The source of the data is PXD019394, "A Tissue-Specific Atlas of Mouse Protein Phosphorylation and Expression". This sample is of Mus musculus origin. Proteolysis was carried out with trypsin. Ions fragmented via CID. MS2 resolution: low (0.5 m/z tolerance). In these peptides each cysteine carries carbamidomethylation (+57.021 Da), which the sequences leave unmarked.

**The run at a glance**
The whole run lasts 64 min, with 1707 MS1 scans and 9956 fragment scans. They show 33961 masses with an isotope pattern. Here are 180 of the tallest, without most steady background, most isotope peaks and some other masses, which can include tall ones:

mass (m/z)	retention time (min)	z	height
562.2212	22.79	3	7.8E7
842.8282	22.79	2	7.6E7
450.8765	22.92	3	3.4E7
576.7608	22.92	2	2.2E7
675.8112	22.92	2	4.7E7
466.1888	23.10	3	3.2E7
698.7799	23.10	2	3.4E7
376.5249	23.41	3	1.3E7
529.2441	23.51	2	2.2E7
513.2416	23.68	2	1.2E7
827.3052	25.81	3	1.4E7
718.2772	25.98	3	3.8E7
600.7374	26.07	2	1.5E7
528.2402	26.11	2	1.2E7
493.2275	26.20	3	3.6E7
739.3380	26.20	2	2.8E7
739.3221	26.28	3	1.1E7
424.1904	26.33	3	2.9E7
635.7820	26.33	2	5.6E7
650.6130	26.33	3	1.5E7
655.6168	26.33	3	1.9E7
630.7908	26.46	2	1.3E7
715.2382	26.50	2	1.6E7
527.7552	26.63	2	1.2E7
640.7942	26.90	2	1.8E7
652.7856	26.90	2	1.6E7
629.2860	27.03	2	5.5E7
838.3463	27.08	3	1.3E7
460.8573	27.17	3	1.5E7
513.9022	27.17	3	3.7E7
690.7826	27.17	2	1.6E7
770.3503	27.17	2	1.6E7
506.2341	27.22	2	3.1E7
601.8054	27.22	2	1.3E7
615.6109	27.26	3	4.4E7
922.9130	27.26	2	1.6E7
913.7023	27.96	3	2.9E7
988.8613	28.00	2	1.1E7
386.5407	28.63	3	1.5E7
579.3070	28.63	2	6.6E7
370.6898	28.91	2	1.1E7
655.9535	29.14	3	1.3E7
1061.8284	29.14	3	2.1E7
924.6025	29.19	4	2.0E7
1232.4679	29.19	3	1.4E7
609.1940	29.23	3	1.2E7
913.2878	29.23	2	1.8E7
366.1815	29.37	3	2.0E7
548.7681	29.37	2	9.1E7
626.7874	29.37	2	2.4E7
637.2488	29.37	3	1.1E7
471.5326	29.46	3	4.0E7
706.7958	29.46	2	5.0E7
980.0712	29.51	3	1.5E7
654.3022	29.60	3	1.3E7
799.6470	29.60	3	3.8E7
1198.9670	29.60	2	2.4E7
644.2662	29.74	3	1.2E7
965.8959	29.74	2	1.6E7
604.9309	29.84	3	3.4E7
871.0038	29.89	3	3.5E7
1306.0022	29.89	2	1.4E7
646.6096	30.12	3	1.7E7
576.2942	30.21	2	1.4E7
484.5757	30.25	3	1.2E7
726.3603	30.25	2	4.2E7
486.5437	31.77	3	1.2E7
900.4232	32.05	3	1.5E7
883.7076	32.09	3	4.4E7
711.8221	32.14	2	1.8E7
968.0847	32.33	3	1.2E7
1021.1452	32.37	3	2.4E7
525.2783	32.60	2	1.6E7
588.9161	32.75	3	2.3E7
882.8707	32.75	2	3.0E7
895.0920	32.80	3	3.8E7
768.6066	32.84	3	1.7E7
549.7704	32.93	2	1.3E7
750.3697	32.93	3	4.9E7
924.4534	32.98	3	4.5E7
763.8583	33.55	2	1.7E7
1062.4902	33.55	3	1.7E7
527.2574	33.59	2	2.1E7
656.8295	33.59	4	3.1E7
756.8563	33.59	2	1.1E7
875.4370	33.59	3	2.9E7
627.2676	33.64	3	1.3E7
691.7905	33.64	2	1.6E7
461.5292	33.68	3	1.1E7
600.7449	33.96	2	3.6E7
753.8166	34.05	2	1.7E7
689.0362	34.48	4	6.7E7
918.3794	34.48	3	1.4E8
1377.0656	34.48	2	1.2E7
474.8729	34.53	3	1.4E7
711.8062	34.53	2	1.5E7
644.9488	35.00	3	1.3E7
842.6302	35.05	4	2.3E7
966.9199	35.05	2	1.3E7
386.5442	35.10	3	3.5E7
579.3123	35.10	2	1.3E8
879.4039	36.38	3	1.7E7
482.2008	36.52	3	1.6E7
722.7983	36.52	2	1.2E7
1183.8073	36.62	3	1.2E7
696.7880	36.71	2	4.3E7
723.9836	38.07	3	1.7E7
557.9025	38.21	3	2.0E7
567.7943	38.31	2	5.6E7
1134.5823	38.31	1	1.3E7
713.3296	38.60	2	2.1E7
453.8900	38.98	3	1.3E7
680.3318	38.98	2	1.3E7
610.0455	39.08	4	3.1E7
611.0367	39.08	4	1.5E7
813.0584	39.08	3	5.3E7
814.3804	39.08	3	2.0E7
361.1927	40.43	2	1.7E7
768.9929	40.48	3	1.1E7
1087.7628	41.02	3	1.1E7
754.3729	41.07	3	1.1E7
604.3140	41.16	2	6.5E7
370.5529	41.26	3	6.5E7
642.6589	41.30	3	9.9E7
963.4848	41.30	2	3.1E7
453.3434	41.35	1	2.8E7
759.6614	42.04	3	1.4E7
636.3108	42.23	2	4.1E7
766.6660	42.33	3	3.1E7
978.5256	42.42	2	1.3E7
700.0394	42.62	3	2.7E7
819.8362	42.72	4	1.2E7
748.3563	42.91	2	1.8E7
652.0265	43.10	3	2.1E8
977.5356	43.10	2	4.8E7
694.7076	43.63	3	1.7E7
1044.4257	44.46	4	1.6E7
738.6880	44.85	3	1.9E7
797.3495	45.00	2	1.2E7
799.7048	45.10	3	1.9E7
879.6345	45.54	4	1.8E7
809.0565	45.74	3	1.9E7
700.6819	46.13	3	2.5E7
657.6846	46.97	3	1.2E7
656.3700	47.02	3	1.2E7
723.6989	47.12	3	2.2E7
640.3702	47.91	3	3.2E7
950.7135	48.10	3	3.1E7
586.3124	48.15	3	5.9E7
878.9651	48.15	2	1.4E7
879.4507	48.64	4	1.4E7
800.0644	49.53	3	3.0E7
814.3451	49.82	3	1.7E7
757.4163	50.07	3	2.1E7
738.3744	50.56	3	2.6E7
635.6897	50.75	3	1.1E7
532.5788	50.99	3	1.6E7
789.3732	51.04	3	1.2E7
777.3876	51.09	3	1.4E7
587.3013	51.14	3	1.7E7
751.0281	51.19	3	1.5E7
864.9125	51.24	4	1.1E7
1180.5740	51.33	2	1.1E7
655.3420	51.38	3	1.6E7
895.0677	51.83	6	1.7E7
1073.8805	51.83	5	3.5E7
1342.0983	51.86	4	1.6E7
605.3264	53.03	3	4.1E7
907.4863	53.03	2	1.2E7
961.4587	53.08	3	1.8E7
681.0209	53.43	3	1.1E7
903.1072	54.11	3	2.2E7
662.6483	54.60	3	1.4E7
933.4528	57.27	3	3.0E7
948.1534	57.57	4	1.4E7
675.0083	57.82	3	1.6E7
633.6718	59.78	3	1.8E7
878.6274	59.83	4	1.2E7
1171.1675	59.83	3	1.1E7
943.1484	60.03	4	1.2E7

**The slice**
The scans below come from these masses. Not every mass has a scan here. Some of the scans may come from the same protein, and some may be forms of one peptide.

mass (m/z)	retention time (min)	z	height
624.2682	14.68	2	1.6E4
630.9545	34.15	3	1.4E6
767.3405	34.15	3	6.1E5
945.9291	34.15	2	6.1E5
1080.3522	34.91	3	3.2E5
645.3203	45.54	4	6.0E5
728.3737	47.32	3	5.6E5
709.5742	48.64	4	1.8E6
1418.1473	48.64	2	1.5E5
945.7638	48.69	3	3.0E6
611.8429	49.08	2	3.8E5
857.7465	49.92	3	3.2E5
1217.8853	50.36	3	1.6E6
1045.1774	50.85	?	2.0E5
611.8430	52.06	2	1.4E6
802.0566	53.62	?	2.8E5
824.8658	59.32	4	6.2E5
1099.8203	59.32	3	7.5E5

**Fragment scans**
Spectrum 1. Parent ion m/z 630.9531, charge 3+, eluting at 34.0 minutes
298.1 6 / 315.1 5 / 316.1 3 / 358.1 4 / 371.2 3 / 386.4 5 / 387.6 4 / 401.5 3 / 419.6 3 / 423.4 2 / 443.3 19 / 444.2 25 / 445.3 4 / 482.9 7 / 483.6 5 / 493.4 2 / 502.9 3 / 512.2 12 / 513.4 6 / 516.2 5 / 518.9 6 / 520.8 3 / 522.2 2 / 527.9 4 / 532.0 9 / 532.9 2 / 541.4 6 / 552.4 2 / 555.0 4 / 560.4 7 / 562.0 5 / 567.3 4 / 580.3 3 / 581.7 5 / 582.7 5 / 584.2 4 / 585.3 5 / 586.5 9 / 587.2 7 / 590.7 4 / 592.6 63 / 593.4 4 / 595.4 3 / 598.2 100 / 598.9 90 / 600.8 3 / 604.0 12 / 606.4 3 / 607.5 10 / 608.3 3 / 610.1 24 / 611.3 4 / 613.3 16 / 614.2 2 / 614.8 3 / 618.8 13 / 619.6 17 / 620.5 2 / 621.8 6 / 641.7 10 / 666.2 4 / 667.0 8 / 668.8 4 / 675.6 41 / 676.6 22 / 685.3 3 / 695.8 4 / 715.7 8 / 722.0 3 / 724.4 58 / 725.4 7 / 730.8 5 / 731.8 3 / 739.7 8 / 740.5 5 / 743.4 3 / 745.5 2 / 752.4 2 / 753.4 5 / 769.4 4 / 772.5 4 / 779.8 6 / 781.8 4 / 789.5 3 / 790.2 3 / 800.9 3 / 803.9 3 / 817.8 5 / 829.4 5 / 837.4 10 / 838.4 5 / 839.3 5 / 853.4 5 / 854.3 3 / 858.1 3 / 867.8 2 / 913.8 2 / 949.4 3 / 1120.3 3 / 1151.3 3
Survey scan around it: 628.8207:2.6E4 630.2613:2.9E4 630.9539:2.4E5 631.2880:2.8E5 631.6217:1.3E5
Putative peptide: WKEPGSSGPQNLS(+79.97)GPGGR
P(correct): 99%
Annotated peaks: b2 = 315.1; y5 = 443.3; b3 = 444.2; b3 iso1 = 445.3; y6-H3PO4 = 512.2; y10++ = 532.0; y12++ = 604.0; y6 = 610.1; y6 iso1 = 611.3; b12++ = 641.7; y14++ or b13-H3PO4++ = 675.6; b6 = 685.3; y15++ = 724.4; y16-H3PO4++ = 739.7; b7 = 772.5; b8 = 829.4; y8 = 837.4; y8 iso1 = 838.4

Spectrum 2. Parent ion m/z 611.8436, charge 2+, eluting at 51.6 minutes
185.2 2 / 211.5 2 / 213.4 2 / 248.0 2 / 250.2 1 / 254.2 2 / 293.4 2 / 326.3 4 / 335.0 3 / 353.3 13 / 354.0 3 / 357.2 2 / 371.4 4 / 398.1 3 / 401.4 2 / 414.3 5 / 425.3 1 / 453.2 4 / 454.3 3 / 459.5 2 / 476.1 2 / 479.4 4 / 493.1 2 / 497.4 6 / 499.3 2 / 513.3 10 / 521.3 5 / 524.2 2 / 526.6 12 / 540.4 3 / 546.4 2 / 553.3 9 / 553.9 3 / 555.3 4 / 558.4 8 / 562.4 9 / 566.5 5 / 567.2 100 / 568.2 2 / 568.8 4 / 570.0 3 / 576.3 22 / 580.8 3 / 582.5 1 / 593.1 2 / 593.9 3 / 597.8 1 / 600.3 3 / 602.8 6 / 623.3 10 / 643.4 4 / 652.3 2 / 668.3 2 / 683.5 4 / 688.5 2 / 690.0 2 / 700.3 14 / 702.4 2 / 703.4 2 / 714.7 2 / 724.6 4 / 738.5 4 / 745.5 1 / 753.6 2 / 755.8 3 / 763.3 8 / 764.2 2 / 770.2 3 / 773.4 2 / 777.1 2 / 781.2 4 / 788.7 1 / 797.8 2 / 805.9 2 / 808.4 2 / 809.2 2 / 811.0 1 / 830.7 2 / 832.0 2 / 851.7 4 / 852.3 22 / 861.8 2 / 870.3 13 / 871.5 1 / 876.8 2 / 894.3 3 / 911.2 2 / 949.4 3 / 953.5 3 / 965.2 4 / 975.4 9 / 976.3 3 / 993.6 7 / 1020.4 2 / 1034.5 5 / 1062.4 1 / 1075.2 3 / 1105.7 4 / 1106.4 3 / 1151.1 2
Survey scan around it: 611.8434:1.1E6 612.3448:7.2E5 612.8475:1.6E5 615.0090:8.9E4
Putative peptide: SLGLAIKALT(+79.97)R
P(correct): 55%
Other candidates: LSIGIALIAGS(+79.97)K (5%); something unlisted (40%)
Another sequence also explains some of the peaks.
Annotated peaks, assuming the first: b4-H2O = 353.3; y4 = 540.4; b6 = 555.3; y5 = 668.3; y6-H2O = 763.3; y6-H2O iso1 = 764.2; y7 = 852.3

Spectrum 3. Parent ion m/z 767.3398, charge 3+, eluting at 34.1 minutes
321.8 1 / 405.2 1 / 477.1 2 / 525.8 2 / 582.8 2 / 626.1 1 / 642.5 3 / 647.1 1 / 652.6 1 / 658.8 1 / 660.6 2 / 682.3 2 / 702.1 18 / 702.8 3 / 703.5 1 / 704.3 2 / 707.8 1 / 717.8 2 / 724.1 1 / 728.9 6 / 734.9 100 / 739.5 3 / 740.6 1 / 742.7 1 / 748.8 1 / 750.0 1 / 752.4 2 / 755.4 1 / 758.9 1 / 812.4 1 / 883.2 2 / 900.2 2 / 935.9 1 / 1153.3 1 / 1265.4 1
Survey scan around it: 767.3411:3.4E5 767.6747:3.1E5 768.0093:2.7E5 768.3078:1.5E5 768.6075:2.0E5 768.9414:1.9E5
Putative peptide: S(+79.97)AASREDLAGPDIGAS(+79.97)PQGGRK
P(correct): 55%
Other candidates: SAAS(+79.97)REDLAGPDIGAS(+79.97)PQGGRK (35%)
The site of the modification is ambiguous.
Annotated peaks, assuming the first: y10++ = 525.8; y6 = 642.5; b14-H2O++ = 702.1; p-H3PO4+++ = 734.9; y15++ = 752.4

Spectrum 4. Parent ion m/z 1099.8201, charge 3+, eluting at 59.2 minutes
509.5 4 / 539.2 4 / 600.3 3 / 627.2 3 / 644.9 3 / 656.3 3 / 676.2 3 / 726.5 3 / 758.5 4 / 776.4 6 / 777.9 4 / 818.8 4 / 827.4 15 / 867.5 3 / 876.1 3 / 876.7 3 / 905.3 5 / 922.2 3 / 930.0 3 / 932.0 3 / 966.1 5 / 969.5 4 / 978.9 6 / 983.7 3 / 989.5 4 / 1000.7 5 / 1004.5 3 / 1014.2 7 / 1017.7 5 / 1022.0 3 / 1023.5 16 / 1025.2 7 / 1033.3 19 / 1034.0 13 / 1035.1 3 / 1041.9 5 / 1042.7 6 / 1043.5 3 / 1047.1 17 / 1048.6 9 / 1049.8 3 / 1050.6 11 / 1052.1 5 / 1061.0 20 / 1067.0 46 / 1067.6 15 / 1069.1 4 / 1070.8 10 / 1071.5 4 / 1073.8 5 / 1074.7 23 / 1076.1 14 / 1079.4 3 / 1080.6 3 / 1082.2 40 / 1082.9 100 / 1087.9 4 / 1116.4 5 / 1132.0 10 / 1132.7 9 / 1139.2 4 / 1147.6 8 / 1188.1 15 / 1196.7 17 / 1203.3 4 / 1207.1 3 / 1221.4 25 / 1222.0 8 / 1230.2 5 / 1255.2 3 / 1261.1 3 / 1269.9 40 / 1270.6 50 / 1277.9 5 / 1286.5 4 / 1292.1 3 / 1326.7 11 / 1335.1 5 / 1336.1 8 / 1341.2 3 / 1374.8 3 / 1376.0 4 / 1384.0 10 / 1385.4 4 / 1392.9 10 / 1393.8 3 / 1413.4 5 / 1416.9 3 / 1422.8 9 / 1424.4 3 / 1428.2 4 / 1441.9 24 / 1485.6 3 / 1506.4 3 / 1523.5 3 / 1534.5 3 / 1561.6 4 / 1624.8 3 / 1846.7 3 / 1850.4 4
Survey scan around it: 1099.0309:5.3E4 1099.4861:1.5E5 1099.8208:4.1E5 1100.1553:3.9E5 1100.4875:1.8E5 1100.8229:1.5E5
Putative peptide: ASAGQDDIFEVPESVVSDMEEERS(+79.97)PSHLR with an M+1 precursor
P(correct): 55%
Other candidates: ASAGQDDIFEVPESVVSDMEEERSPS(+79.97)HLR with an M+1 precursor (40%)
The site of the modification is ambiguous.
Annotated peaks, assuming the first: b7-H2O = 627.2; y6 = 776.4; y13-H3PO4++ = 777.9; b9 = 905.3; y16++ = 969.5; b19++ = 989.5; y26+++ = 1023.5; y17++ = 1034.0; y27+++ = 1047.1; p-H3PO4+++ = 1067.0; y28+++ = 1076.1; y18++ = 1082.9; y19++ = 1132.0; y20-H3PO4++ = 1147.6; y20++ = 1196.7; y21-H3PO4++ or y10-H3PO4 = 1221.4; y21++ = 1269.9; y22++ = 1326.7; y23++ or b25-H2O++ = 1384.0; y24-H3PO4++ or b25++ = 1392.9; y24++ = 1441.9

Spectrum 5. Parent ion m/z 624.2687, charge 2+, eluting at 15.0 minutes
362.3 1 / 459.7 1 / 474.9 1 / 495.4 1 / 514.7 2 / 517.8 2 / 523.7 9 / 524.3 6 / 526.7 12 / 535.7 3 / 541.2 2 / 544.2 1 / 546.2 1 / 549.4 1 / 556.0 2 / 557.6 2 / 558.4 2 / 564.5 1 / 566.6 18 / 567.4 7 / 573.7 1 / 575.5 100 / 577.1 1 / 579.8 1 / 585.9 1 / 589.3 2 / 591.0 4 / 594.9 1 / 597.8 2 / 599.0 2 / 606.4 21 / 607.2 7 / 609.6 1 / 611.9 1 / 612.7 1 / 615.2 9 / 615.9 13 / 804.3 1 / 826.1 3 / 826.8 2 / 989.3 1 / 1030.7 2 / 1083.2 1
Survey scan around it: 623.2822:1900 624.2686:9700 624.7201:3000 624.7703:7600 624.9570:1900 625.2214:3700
Putative peptide: NSGSES(+79.97)PYKAK
P(correct): 80%
Other candidates: NSGS(+79.97)ESPYKAK (20%)
The site of the modification is ambiguous.
Annotated peaks, assuming the first: y9-H2O++ = 514.7; y9++ = 523.7; b6-H3PO4 = 544.2; y10-H2O++ = 558.4; p-H3PO4++ = 575.5; y5 = 606.4; y5 iso1 = 607.2; p-H2O++ = 615.2

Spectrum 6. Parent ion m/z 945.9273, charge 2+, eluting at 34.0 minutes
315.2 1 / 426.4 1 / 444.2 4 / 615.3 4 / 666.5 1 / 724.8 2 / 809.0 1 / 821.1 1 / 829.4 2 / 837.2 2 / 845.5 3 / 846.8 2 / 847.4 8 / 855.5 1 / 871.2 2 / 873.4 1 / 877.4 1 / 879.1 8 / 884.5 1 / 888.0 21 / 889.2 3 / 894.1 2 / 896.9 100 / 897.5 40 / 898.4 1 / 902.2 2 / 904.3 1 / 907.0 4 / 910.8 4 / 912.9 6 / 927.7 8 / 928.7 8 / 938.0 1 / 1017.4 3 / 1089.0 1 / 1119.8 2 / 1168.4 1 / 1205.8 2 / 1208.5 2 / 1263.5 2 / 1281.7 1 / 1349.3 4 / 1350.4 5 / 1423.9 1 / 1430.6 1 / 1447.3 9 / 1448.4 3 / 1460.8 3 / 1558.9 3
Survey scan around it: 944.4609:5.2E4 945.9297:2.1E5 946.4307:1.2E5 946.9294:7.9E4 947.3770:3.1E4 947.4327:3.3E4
Putative peptide: WKEPGSSGPQNLS(+79.97)GPGGR
P(correct): 99%
Annotated peaks: b3 = 444.2; y8 = 837.2; p-H3PO4++ = 896.9; b11 = 1168.4; b12-H2O = 1263.5; y15-H3PO4 = 1349.3; y15 = 1447.3

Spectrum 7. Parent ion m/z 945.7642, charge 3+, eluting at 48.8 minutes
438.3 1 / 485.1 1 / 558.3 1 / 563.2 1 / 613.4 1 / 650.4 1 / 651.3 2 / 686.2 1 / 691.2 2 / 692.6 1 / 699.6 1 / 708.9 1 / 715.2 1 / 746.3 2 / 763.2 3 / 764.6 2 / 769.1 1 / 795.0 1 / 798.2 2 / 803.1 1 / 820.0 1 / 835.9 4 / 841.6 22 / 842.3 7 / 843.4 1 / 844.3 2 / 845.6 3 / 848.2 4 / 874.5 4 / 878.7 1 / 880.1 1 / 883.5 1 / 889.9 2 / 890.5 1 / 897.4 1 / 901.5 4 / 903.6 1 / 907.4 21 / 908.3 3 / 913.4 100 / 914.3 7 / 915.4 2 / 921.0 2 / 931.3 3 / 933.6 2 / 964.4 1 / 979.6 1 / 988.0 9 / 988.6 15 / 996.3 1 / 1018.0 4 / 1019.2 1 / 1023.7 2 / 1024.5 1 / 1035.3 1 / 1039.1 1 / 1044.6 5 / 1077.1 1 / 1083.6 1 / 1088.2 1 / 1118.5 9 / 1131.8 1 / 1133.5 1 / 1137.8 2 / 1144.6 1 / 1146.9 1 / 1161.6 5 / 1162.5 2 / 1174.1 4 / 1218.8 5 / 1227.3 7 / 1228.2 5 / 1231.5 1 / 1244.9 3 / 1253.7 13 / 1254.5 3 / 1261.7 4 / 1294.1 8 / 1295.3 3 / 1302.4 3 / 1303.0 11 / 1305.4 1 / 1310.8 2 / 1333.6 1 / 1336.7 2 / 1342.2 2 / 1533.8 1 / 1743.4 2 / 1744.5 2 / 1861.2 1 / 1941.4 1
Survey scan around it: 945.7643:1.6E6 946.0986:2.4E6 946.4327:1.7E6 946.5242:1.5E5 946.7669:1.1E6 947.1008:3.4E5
Putative peptide: TNS(+79.97)MSFLPVVKEEAEESSVKSEDGR
P(correct): 90%
Annotated peaks: y23-H3PO4+++ = 841.6; y16++ = 889.9; p-H3PO4+++ = 913.4; y18++ = 988.0; y19++ = 1044.6; y20++ = 1118.5; y21++ = 1161.6; y22++ = 1227.3; b22++ = 1244.9; b23-H3PO4++ = 1253.7; y23-H3PO4++ = 1261.7; b23++ = 1303.0; y23++ = 1310.8

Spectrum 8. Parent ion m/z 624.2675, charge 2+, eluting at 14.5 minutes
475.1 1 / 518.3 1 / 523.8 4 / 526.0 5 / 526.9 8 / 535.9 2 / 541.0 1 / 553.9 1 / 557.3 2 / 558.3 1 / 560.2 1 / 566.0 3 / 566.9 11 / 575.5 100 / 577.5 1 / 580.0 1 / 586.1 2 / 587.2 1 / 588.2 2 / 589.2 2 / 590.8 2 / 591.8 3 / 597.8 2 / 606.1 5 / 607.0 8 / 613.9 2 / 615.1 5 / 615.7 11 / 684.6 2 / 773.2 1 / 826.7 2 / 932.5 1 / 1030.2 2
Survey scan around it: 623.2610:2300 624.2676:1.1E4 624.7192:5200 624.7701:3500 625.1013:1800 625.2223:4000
Putative peptide: NSGSES(+79.97)PYKAK
P(correct): 95%
Annotated peaks: y9++ = 523.8; y10++ = 566.9; p-H3PO4++ = 575.5; y5 = 606.1; p-H2O++ = 615.1

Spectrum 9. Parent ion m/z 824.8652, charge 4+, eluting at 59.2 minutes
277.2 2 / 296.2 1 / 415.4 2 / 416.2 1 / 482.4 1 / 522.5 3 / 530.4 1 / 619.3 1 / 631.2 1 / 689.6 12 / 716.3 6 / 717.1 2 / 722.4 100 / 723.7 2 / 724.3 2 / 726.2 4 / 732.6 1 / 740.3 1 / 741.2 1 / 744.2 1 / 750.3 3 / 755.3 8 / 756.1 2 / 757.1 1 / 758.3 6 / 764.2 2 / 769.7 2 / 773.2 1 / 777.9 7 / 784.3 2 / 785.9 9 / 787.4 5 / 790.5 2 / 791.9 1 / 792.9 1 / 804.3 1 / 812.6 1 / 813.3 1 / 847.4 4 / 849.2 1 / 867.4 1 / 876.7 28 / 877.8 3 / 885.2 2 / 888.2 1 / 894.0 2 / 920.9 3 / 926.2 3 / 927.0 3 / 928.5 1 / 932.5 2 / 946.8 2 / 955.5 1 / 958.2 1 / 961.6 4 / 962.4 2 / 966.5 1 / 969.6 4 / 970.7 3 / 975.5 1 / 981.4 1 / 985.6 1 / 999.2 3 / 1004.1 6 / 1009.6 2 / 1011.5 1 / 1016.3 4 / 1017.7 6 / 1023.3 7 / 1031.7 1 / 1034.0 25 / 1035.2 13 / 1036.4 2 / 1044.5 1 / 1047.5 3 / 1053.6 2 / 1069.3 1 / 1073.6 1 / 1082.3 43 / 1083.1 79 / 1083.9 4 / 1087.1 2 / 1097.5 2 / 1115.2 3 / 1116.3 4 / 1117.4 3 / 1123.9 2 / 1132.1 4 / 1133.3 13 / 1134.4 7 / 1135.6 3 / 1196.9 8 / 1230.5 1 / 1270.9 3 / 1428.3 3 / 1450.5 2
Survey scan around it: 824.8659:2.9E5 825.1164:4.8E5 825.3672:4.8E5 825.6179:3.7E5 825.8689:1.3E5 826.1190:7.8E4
Putative peptide: ASAGQDDIFEVPESVVSDMEEERS(+79.97)PSHLR
P(correct): 65%
Other candidates: ASAGQDDIFEVPESVVSDMEEERSPS(+79.97)HLR (20%); ASAGQDDIFEVPESVVS(+79.97)DMEEERSPSHLR (10%)
The site of the modification is ambiguous.
Annotated peaks, assuming the first: y17+++ = 689.6; y19-H3PO4+++ or y18+++ = 722.4; y13-H3PO4++ = 777.9; y14++ or y15-H3PO4++ = 876.7; y16++ = 969.6; b10-H2O = 1016.3; y17++ = 1034.0; y18++ = 1082.3; b11-NH3 = 1116.3; b11-NH3 iso1 = 1117.4; y19++ = 1132.1; b11 = 1133.3; b11 iso1 = 1134.4; y20++ = 1196.9; y11 = 1450.5

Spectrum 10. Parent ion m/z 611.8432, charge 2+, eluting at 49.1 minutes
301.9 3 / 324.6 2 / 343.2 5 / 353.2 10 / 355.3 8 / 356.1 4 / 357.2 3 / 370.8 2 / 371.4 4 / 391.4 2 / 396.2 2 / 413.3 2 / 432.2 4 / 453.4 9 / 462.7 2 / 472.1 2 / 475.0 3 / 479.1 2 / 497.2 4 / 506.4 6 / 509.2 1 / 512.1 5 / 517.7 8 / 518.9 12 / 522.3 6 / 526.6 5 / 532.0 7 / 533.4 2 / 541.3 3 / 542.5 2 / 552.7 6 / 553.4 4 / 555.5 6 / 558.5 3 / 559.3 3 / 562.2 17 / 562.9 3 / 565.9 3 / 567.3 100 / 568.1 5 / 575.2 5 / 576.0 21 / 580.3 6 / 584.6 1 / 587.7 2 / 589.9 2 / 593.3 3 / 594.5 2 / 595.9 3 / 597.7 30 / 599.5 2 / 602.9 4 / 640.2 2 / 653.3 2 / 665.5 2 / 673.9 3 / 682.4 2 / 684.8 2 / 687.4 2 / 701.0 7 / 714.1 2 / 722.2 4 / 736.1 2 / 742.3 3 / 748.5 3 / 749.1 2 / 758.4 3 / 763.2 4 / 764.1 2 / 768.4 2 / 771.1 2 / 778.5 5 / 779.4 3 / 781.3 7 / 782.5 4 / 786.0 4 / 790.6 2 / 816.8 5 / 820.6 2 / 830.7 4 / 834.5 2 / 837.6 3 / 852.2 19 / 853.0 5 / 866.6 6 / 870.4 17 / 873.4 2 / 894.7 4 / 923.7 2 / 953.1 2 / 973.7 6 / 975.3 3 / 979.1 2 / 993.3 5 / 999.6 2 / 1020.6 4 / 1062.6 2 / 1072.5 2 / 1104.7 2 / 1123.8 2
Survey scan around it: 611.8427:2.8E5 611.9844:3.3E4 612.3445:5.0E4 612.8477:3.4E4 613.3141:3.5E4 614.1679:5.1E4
Putative peptide: LSIGIALIAGS(+79.97)K
P(correct): 70%
Other candidates: LS(+79.97)IGIALIAGSK (20%)
The site of the modification is ambiguous.
Annotated peaks, assuming the first: b4-H2O or y3-H2O = 353.2

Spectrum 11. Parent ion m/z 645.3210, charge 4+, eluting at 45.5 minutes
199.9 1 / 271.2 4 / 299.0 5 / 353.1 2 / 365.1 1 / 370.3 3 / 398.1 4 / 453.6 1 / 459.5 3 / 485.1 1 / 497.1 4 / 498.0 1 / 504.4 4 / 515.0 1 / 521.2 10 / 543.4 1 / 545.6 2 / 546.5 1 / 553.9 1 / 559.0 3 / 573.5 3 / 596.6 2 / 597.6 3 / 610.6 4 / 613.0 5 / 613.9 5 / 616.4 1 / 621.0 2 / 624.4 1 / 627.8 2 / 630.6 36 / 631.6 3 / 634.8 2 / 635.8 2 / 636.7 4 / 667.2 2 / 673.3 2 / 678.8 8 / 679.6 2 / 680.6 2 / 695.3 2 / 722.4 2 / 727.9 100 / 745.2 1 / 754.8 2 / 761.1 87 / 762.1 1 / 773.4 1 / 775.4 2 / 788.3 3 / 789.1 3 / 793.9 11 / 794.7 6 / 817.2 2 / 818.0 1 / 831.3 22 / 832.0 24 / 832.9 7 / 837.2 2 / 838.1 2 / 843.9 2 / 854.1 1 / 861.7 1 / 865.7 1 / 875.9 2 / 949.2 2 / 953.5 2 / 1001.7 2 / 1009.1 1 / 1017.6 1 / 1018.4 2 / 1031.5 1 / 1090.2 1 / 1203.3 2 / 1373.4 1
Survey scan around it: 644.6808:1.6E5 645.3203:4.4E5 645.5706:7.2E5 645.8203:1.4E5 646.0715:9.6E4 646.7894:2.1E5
Putative peptide: AGAVVFSCLIANRPDGNSRPAT(+79.97)PK
P(correct): 70%
Other candidates: AGAVVFSCLIANRPDGNS(+79.97)RPATPK (30%)
The site of the modification is ambiguous.
Annotated peaks, assuming the first: a4 = 271.2; b4 = 299.0; y9++ = 504.4; y14+++ = 521.2; y16+++ = 596.6; y11++ = 610.6; y18+++ = 678.8; y19+++ = 727.9; y20+++ = 761.1; y21+++ = 793.9; b10 = 1018.4

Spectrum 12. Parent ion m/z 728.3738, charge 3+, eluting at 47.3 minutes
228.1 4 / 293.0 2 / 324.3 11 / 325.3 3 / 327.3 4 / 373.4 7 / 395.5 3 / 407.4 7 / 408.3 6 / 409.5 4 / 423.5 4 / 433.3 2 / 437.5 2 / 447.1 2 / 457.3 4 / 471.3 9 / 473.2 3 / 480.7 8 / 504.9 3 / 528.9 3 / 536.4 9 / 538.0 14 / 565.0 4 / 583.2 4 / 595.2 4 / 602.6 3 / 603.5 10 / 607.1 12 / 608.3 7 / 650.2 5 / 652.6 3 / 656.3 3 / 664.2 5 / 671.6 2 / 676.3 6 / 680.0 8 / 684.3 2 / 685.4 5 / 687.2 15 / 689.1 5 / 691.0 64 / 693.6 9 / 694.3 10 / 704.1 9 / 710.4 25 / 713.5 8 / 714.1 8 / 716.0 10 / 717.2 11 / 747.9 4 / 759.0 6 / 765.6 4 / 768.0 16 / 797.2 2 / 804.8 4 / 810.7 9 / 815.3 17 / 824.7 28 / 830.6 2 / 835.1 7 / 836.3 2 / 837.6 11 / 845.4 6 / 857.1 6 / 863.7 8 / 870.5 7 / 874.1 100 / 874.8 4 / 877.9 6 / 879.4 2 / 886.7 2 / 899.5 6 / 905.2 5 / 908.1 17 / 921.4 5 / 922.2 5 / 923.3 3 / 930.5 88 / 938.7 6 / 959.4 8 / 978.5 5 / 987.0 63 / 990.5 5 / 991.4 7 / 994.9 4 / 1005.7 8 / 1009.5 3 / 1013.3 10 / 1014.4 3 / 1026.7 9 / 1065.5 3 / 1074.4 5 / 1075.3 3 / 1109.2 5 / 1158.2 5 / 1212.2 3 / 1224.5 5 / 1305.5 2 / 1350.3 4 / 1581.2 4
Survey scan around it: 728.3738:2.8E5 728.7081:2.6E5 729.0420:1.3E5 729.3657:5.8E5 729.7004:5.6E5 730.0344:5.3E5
Putative peptide: LPLIVIDDDDDGSPDLKNTK
P(correct): 99%
Annotated peaks: b3 = 324.3; b4 = 437.5; b5 = 536.4; y10++ = 538.0; y5 = 603.5; y19+++ = 691.0; y13++ = 710.4; y14++ = 768.0; y7 or y15-H2O++ = 815.3; y15++ = 824.7; y16++ = 874.1; b8 = 879.4; y17++ = 930.5; y9 = 959.4; y18++ = 987.0; y19-H2O++ = 1026.7

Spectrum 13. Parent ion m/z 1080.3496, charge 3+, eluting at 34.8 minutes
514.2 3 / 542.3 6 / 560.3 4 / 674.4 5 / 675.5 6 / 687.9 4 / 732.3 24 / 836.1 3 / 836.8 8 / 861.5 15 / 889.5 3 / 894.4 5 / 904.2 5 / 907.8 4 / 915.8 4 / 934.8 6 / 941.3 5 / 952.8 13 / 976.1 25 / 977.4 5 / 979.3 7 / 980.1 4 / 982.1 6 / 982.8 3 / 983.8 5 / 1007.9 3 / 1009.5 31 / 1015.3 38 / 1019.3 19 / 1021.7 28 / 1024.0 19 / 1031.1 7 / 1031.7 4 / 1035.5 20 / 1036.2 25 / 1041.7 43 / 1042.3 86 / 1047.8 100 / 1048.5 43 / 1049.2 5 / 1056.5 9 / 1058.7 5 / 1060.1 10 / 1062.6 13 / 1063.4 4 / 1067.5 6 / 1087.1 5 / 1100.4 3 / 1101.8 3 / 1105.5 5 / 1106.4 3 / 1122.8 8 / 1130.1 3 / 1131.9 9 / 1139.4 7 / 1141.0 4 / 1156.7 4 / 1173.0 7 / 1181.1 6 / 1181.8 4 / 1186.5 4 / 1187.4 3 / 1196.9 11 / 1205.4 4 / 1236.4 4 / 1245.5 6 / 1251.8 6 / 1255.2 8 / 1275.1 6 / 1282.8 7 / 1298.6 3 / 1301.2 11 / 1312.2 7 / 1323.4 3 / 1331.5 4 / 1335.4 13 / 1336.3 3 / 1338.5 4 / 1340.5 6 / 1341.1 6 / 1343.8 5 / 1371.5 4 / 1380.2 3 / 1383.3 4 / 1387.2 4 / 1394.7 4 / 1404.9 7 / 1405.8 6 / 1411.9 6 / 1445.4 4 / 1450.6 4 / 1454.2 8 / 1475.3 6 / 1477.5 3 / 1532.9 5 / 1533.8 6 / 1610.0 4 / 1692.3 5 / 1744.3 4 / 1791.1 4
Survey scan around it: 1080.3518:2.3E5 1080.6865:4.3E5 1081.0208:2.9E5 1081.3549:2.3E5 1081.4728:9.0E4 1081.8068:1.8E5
Putative peptide: S(+79.97)S(+79.97)GTFCYCHPDSETDDDEDEGDEQQR
P(correct): 20%
Other candidates: SSGTFCYCHPDS(+79.97)ET(+79.97)DDDEDEGDEQQR (15%); S(+79.97)SGTFCYCHPDS(+79.97)ETDDDEDEGDEQQR (15%); S(+79.97)SGT(+79.97)FCYCHPDSETDDDEDEGDEQQR (10%); something unlisted (40%)
The site of the modification is ambiguous.
Annotated peaks, assuming the first: y4 = 560.3; y6 = 732.3; y7 or y21-H2O+++ = 861.5; b15++ = 952.8; y8 = 976.1; p-H3PO4+++ = 1047.8; y9 = 1105.5; y9 iso1 = 1106.4; b19-H3PO4++ = 1141.0; b20-H3PO4++ = 1205.4; b21++ = 1282.8; y11 = 1335.4; y11 iso1 = 1336.3; b23++ = 1404.9; b11-H2O = 1454.2; b25++ = 1532.9

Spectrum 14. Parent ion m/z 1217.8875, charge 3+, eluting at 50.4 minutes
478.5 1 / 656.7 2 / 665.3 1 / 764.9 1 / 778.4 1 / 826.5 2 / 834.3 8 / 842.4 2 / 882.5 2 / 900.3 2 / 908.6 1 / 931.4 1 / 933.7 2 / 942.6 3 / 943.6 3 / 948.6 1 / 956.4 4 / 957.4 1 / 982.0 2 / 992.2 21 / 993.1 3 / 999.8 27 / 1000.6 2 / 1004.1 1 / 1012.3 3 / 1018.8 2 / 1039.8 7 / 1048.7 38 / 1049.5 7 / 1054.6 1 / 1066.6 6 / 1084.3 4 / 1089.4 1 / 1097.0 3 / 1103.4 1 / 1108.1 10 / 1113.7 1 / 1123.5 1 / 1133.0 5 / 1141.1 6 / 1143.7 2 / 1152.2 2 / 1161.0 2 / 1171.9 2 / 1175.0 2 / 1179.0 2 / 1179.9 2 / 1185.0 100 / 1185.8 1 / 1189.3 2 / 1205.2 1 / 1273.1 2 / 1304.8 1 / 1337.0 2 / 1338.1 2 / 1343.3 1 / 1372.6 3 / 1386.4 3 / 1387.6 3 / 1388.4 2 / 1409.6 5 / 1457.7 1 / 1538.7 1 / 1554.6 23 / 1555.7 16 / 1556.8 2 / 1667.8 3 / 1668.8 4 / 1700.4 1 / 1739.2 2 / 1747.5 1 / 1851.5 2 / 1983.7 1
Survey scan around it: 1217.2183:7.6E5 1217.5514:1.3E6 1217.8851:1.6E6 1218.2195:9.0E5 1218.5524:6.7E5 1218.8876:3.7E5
Putative peptide: TEGS(+79.97)PERATREDEEMLALPAPAEAAAESENLER with an M+2 precursor
P(correct): 75%
Other candidates: T(+79.97)EGSPERATREDEEMLALPAPAEAAAESENLER with an M+2 precursor (10%); TEGSPERAT(+79.97)REDEEMLALPAPAEAAAESENLER with an M+2 precursor (5%)
The site of the modification is ambiguous.
Annotated peaks, assuming the first: b12-H3PO4++ = 656.7; b14++ or y16++ = 834.3; b16++ = 956.4; y19++ or b17++ = 992.2; b18-H3PO4++ = 999.8; b18++ = 1048.7; b19++ = 1097.0; y31-H3PO4+++ = 1108.1; b20++ = 1133.0; b21-H2O++ = 1171.9; y22++ = 1179.0; p-H3PO4+++ = 1185.0; b12 = 1409.6; y15 = 1554.6; y15 iso1 = 1555.7

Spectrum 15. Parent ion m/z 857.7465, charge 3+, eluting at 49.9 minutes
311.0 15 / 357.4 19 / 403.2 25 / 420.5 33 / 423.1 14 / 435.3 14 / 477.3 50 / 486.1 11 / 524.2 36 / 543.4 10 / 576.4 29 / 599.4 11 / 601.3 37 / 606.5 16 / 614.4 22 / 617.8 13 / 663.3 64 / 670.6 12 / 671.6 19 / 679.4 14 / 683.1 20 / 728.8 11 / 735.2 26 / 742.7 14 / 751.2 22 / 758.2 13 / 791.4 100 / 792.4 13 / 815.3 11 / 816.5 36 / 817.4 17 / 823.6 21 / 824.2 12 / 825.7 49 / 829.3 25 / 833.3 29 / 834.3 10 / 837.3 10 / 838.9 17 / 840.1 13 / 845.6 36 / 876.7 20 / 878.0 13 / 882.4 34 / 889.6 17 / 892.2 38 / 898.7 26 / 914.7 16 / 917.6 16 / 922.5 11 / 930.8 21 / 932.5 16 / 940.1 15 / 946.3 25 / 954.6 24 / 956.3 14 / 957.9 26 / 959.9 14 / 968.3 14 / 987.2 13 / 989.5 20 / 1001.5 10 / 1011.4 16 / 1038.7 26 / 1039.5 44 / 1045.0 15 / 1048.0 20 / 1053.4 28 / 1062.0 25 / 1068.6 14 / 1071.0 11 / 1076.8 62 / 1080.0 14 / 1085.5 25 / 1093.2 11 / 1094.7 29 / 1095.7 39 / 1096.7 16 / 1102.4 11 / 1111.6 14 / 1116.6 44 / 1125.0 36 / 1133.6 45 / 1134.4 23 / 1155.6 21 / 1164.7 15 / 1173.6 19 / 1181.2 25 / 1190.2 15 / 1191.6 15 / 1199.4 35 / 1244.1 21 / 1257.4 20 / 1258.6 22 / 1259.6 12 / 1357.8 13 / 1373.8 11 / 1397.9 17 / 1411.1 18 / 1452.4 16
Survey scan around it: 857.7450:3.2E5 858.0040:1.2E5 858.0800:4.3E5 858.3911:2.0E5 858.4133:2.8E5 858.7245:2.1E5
Putative peptide: LPEGTTPEKYLGAEYMQSVGNMR
P(correct): 99%
Annotated peaks: y3 = 420.5; y4 = 477.3; y5 = 576.4; b6 = 599.4; y6 = 663.3; b13++ = 679.4; y7 = 791.4; y7 iso1 = 792.4; b15-H2O++ = 816.5; b15++ or b8 = 825.7; y8 = 922.5; y17++ = 987.2; b20++ = 1076.8; y9 = 1085.5; b10 or y20++ = 1116.6; b21++ = 1133.6; y21++ = 1181.2; b22++ = 1199.4; b13 = 1357.8

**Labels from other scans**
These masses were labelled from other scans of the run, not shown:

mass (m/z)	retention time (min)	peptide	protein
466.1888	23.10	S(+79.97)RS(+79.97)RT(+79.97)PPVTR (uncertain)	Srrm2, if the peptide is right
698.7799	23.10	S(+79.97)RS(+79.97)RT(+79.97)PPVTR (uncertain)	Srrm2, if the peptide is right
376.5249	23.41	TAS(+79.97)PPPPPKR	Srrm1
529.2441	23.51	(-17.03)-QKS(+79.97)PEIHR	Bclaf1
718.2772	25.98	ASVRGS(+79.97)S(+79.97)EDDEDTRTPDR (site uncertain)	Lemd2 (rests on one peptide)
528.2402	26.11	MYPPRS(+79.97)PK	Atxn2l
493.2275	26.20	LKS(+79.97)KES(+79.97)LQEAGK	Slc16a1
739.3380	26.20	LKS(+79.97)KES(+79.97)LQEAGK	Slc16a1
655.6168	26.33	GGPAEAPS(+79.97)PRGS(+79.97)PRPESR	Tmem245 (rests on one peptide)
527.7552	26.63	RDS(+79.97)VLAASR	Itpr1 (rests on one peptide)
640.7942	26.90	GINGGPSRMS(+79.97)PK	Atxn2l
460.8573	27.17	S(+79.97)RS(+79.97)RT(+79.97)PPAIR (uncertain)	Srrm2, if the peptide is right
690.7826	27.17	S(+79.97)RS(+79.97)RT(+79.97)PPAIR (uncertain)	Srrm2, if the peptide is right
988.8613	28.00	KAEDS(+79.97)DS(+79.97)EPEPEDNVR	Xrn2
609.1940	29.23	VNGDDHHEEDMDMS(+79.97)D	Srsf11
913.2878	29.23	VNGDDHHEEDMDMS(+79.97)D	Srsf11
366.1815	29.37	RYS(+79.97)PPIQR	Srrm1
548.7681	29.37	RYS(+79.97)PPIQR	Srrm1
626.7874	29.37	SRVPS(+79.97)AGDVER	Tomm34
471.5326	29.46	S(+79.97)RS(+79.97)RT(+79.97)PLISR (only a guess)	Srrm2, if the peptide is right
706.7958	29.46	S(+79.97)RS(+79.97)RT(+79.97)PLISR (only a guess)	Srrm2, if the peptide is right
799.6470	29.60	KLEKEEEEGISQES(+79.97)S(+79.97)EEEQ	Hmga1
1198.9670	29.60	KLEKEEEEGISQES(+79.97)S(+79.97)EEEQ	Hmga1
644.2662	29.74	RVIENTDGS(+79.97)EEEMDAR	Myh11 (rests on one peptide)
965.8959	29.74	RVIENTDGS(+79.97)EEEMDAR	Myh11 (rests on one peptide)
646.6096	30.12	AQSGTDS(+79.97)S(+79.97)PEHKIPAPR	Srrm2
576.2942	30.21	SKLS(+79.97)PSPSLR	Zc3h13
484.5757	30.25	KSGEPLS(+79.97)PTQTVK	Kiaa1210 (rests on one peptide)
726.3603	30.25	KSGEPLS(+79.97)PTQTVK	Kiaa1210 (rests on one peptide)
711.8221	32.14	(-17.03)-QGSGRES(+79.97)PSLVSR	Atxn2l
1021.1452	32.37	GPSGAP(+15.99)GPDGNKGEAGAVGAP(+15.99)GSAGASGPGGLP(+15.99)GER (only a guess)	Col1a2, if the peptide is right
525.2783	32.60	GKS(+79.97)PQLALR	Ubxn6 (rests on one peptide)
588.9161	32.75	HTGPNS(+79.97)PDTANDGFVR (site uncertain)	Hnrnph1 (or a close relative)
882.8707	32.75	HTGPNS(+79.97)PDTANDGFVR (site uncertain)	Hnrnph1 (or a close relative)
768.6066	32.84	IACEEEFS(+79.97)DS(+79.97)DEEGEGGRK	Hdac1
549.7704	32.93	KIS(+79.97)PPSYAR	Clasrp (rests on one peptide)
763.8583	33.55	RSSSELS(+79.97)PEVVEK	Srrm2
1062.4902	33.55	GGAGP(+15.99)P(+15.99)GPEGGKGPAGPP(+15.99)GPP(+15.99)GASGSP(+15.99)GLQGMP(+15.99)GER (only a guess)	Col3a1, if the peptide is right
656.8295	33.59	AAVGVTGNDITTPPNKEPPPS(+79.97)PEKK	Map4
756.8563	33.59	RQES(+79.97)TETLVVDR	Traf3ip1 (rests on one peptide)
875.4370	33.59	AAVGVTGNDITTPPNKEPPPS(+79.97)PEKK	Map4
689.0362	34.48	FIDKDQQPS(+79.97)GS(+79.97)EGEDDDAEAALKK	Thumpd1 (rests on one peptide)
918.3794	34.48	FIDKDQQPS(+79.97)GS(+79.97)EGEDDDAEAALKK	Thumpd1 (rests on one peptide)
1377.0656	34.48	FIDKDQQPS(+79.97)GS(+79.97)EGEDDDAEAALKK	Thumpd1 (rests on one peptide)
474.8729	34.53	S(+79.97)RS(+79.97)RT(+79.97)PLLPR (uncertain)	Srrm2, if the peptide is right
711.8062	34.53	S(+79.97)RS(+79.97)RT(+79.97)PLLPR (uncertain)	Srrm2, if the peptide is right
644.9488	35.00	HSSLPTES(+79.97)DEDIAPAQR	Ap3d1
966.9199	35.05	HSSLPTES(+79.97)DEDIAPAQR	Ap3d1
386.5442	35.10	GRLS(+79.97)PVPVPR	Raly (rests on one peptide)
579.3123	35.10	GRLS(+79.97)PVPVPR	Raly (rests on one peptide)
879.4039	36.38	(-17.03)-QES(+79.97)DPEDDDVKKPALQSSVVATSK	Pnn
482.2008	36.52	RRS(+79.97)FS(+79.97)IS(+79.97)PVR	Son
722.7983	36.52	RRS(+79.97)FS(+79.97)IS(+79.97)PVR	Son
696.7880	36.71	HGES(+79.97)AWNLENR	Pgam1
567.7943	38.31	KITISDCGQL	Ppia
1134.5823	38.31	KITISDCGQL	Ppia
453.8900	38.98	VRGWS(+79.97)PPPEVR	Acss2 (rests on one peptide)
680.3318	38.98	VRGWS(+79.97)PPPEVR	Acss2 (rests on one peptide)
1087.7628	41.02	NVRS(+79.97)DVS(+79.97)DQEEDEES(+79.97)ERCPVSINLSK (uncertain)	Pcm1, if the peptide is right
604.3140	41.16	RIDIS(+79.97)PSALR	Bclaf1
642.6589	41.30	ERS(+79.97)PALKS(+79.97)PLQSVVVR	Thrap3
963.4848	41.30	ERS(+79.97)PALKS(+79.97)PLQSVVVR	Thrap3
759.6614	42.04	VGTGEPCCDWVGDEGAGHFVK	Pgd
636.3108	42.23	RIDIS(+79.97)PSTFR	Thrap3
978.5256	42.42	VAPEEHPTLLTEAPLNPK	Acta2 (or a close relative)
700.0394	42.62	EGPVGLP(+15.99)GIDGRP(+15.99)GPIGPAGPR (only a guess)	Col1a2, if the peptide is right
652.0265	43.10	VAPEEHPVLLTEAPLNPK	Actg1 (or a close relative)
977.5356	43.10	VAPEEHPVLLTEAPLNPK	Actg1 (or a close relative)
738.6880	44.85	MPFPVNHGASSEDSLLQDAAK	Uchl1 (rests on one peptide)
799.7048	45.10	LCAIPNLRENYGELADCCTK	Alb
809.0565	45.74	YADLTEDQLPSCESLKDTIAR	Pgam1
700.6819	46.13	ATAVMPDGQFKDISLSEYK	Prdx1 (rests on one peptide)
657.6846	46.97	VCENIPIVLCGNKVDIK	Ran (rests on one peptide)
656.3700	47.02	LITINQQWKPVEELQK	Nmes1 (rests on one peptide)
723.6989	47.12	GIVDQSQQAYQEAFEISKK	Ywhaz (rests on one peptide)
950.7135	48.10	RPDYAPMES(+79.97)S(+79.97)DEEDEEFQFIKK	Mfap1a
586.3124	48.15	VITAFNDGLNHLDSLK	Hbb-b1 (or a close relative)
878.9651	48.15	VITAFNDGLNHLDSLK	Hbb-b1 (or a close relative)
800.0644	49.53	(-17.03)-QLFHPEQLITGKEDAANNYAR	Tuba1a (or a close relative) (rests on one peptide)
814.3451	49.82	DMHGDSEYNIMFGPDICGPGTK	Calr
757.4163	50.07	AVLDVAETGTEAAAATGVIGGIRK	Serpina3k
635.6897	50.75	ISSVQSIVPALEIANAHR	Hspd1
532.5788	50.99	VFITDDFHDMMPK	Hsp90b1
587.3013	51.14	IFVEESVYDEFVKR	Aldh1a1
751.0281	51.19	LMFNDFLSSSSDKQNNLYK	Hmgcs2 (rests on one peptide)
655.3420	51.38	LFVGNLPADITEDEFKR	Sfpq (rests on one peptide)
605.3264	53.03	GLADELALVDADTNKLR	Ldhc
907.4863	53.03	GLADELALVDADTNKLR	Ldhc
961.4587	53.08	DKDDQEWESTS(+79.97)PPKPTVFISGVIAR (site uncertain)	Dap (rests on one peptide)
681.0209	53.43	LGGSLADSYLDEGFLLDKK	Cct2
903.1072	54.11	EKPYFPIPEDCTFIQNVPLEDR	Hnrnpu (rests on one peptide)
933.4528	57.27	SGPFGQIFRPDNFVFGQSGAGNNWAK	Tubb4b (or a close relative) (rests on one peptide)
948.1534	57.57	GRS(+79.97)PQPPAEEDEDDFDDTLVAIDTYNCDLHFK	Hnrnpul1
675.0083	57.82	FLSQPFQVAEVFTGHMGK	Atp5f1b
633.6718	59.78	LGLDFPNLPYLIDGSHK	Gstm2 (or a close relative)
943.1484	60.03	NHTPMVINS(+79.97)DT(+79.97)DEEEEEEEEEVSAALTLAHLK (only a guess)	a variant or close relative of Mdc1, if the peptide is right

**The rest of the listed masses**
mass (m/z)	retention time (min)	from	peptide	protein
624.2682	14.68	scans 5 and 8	NSGSES(+79.97)PYKAK	Scaper
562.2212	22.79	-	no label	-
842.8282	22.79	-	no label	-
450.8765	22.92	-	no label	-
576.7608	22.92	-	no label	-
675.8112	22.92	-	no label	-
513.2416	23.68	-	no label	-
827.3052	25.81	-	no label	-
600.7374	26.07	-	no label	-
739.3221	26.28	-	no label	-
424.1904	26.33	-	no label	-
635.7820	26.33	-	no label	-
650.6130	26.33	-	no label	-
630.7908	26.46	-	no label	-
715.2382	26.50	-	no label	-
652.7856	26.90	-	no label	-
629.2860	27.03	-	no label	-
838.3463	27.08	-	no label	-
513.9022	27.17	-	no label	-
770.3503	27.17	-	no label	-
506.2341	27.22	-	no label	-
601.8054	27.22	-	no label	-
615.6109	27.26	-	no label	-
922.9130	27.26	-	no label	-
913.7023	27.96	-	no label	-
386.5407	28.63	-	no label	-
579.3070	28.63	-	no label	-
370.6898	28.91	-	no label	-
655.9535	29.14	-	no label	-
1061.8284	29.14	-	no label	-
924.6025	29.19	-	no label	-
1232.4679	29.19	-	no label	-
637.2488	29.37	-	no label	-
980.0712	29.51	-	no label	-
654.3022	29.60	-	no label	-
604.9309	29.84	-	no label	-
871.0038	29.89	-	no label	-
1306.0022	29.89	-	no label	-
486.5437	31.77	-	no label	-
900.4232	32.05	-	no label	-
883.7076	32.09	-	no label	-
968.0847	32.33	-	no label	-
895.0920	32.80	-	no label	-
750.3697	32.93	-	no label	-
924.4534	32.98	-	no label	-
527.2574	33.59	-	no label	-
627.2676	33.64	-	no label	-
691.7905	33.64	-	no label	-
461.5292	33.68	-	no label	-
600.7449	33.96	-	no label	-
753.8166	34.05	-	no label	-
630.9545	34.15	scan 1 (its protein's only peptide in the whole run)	WKEPGSSGPQNLS(+79.97)GPGGR	Smg9 (rests on one peptide)
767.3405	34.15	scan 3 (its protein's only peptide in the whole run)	S(+79.97)AASREDLAGPDIGAS(+79.97)PQGGRK (site uncertain)	Ralgps2 (rests on one peptide)
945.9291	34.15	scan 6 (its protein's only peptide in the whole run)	WKEPGSSGPQNLS(+79.97)GPGGR	Smg9 (rests on one peptide)
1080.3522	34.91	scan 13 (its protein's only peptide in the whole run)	S(+79.97)S(+79.97)GTFCYCHPDSETDDDEDEGDEQQR (only a guess)	Gmcl1, if the peptide is right (rests on one peptide)
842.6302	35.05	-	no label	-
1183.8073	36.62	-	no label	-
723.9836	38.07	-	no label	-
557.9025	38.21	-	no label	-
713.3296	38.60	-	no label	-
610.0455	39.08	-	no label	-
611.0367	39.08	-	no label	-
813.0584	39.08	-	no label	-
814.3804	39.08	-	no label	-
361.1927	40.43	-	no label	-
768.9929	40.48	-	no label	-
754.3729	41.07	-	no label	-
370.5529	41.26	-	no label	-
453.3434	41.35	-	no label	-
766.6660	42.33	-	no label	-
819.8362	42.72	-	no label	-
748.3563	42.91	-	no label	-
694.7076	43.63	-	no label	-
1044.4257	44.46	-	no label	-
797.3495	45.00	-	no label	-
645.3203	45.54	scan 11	AGAVVFSCLIANRPDGNSRPAT(+79.97)PK (site uncertain)	Scaper
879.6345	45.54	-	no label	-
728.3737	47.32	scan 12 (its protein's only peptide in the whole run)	LPLIVIDDDDDGSPDLKNTK	Gcna (rests on one peptide)
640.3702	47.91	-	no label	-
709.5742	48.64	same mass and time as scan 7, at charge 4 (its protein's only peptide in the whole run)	TNS(+79.97)MSFLPVVKEEAEESSVKSEDGR	Syne2 (rests on one peptide)
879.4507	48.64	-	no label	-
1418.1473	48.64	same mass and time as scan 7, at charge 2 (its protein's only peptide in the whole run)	TNS(+79.97)MSFLPVVKEEAEESSVKSEDGR	Syne2 (rests on one peptide)
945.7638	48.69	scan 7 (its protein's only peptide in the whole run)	TNS(+79.97)MSFLPVVKEEAEESSVKSEDGR	Syne2 (rests on one peptide)
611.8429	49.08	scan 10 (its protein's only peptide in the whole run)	LSIGIALIAGS(+79.97)K (site uncertain)	Abca17 (or a close relative) (rests on one peptide)
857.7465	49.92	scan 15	LPEGTTPEKYLGAEYMQSVGNMR	Tf
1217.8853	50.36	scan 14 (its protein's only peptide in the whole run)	TEGS(+79.97)PERATREDEEMLALPAPAEAAAESENLER with an M+2 precursor (site uncertain)	Mlh1 (rests on one peptide)
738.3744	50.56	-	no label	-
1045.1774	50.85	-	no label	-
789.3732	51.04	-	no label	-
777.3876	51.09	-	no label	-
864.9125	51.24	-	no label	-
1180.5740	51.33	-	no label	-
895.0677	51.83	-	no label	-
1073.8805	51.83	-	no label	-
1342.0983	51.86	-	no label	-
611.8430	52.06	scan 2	SLGLAIKALT(+79.97)R (uncertain)	-
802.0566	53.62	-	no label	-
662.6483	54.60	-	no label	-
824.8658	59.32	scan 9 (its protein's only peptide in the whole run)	ASAGQDDIFEVPESVVSDMEEERS(+79.97)PSHLR (site uncertain)	Rad9b (rests on one peptide)
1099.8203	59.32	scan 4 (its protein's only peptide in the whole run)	ASAGQDDIFEVPESVVSDMEEERS(+79.97)PSHLR with an M+1 precursor (site uncertain)	Rad9b (rests on one peptide)
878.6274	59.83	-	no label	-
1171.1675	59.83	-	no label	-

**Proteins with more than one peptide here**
- Scans 5, 8 and 11: 2 peptides of S phase cyclin A-associated protein in the ER (Scaper, F8VQ70). These scans cover residues 893-903 and 1055-1078 of its 1398 residues.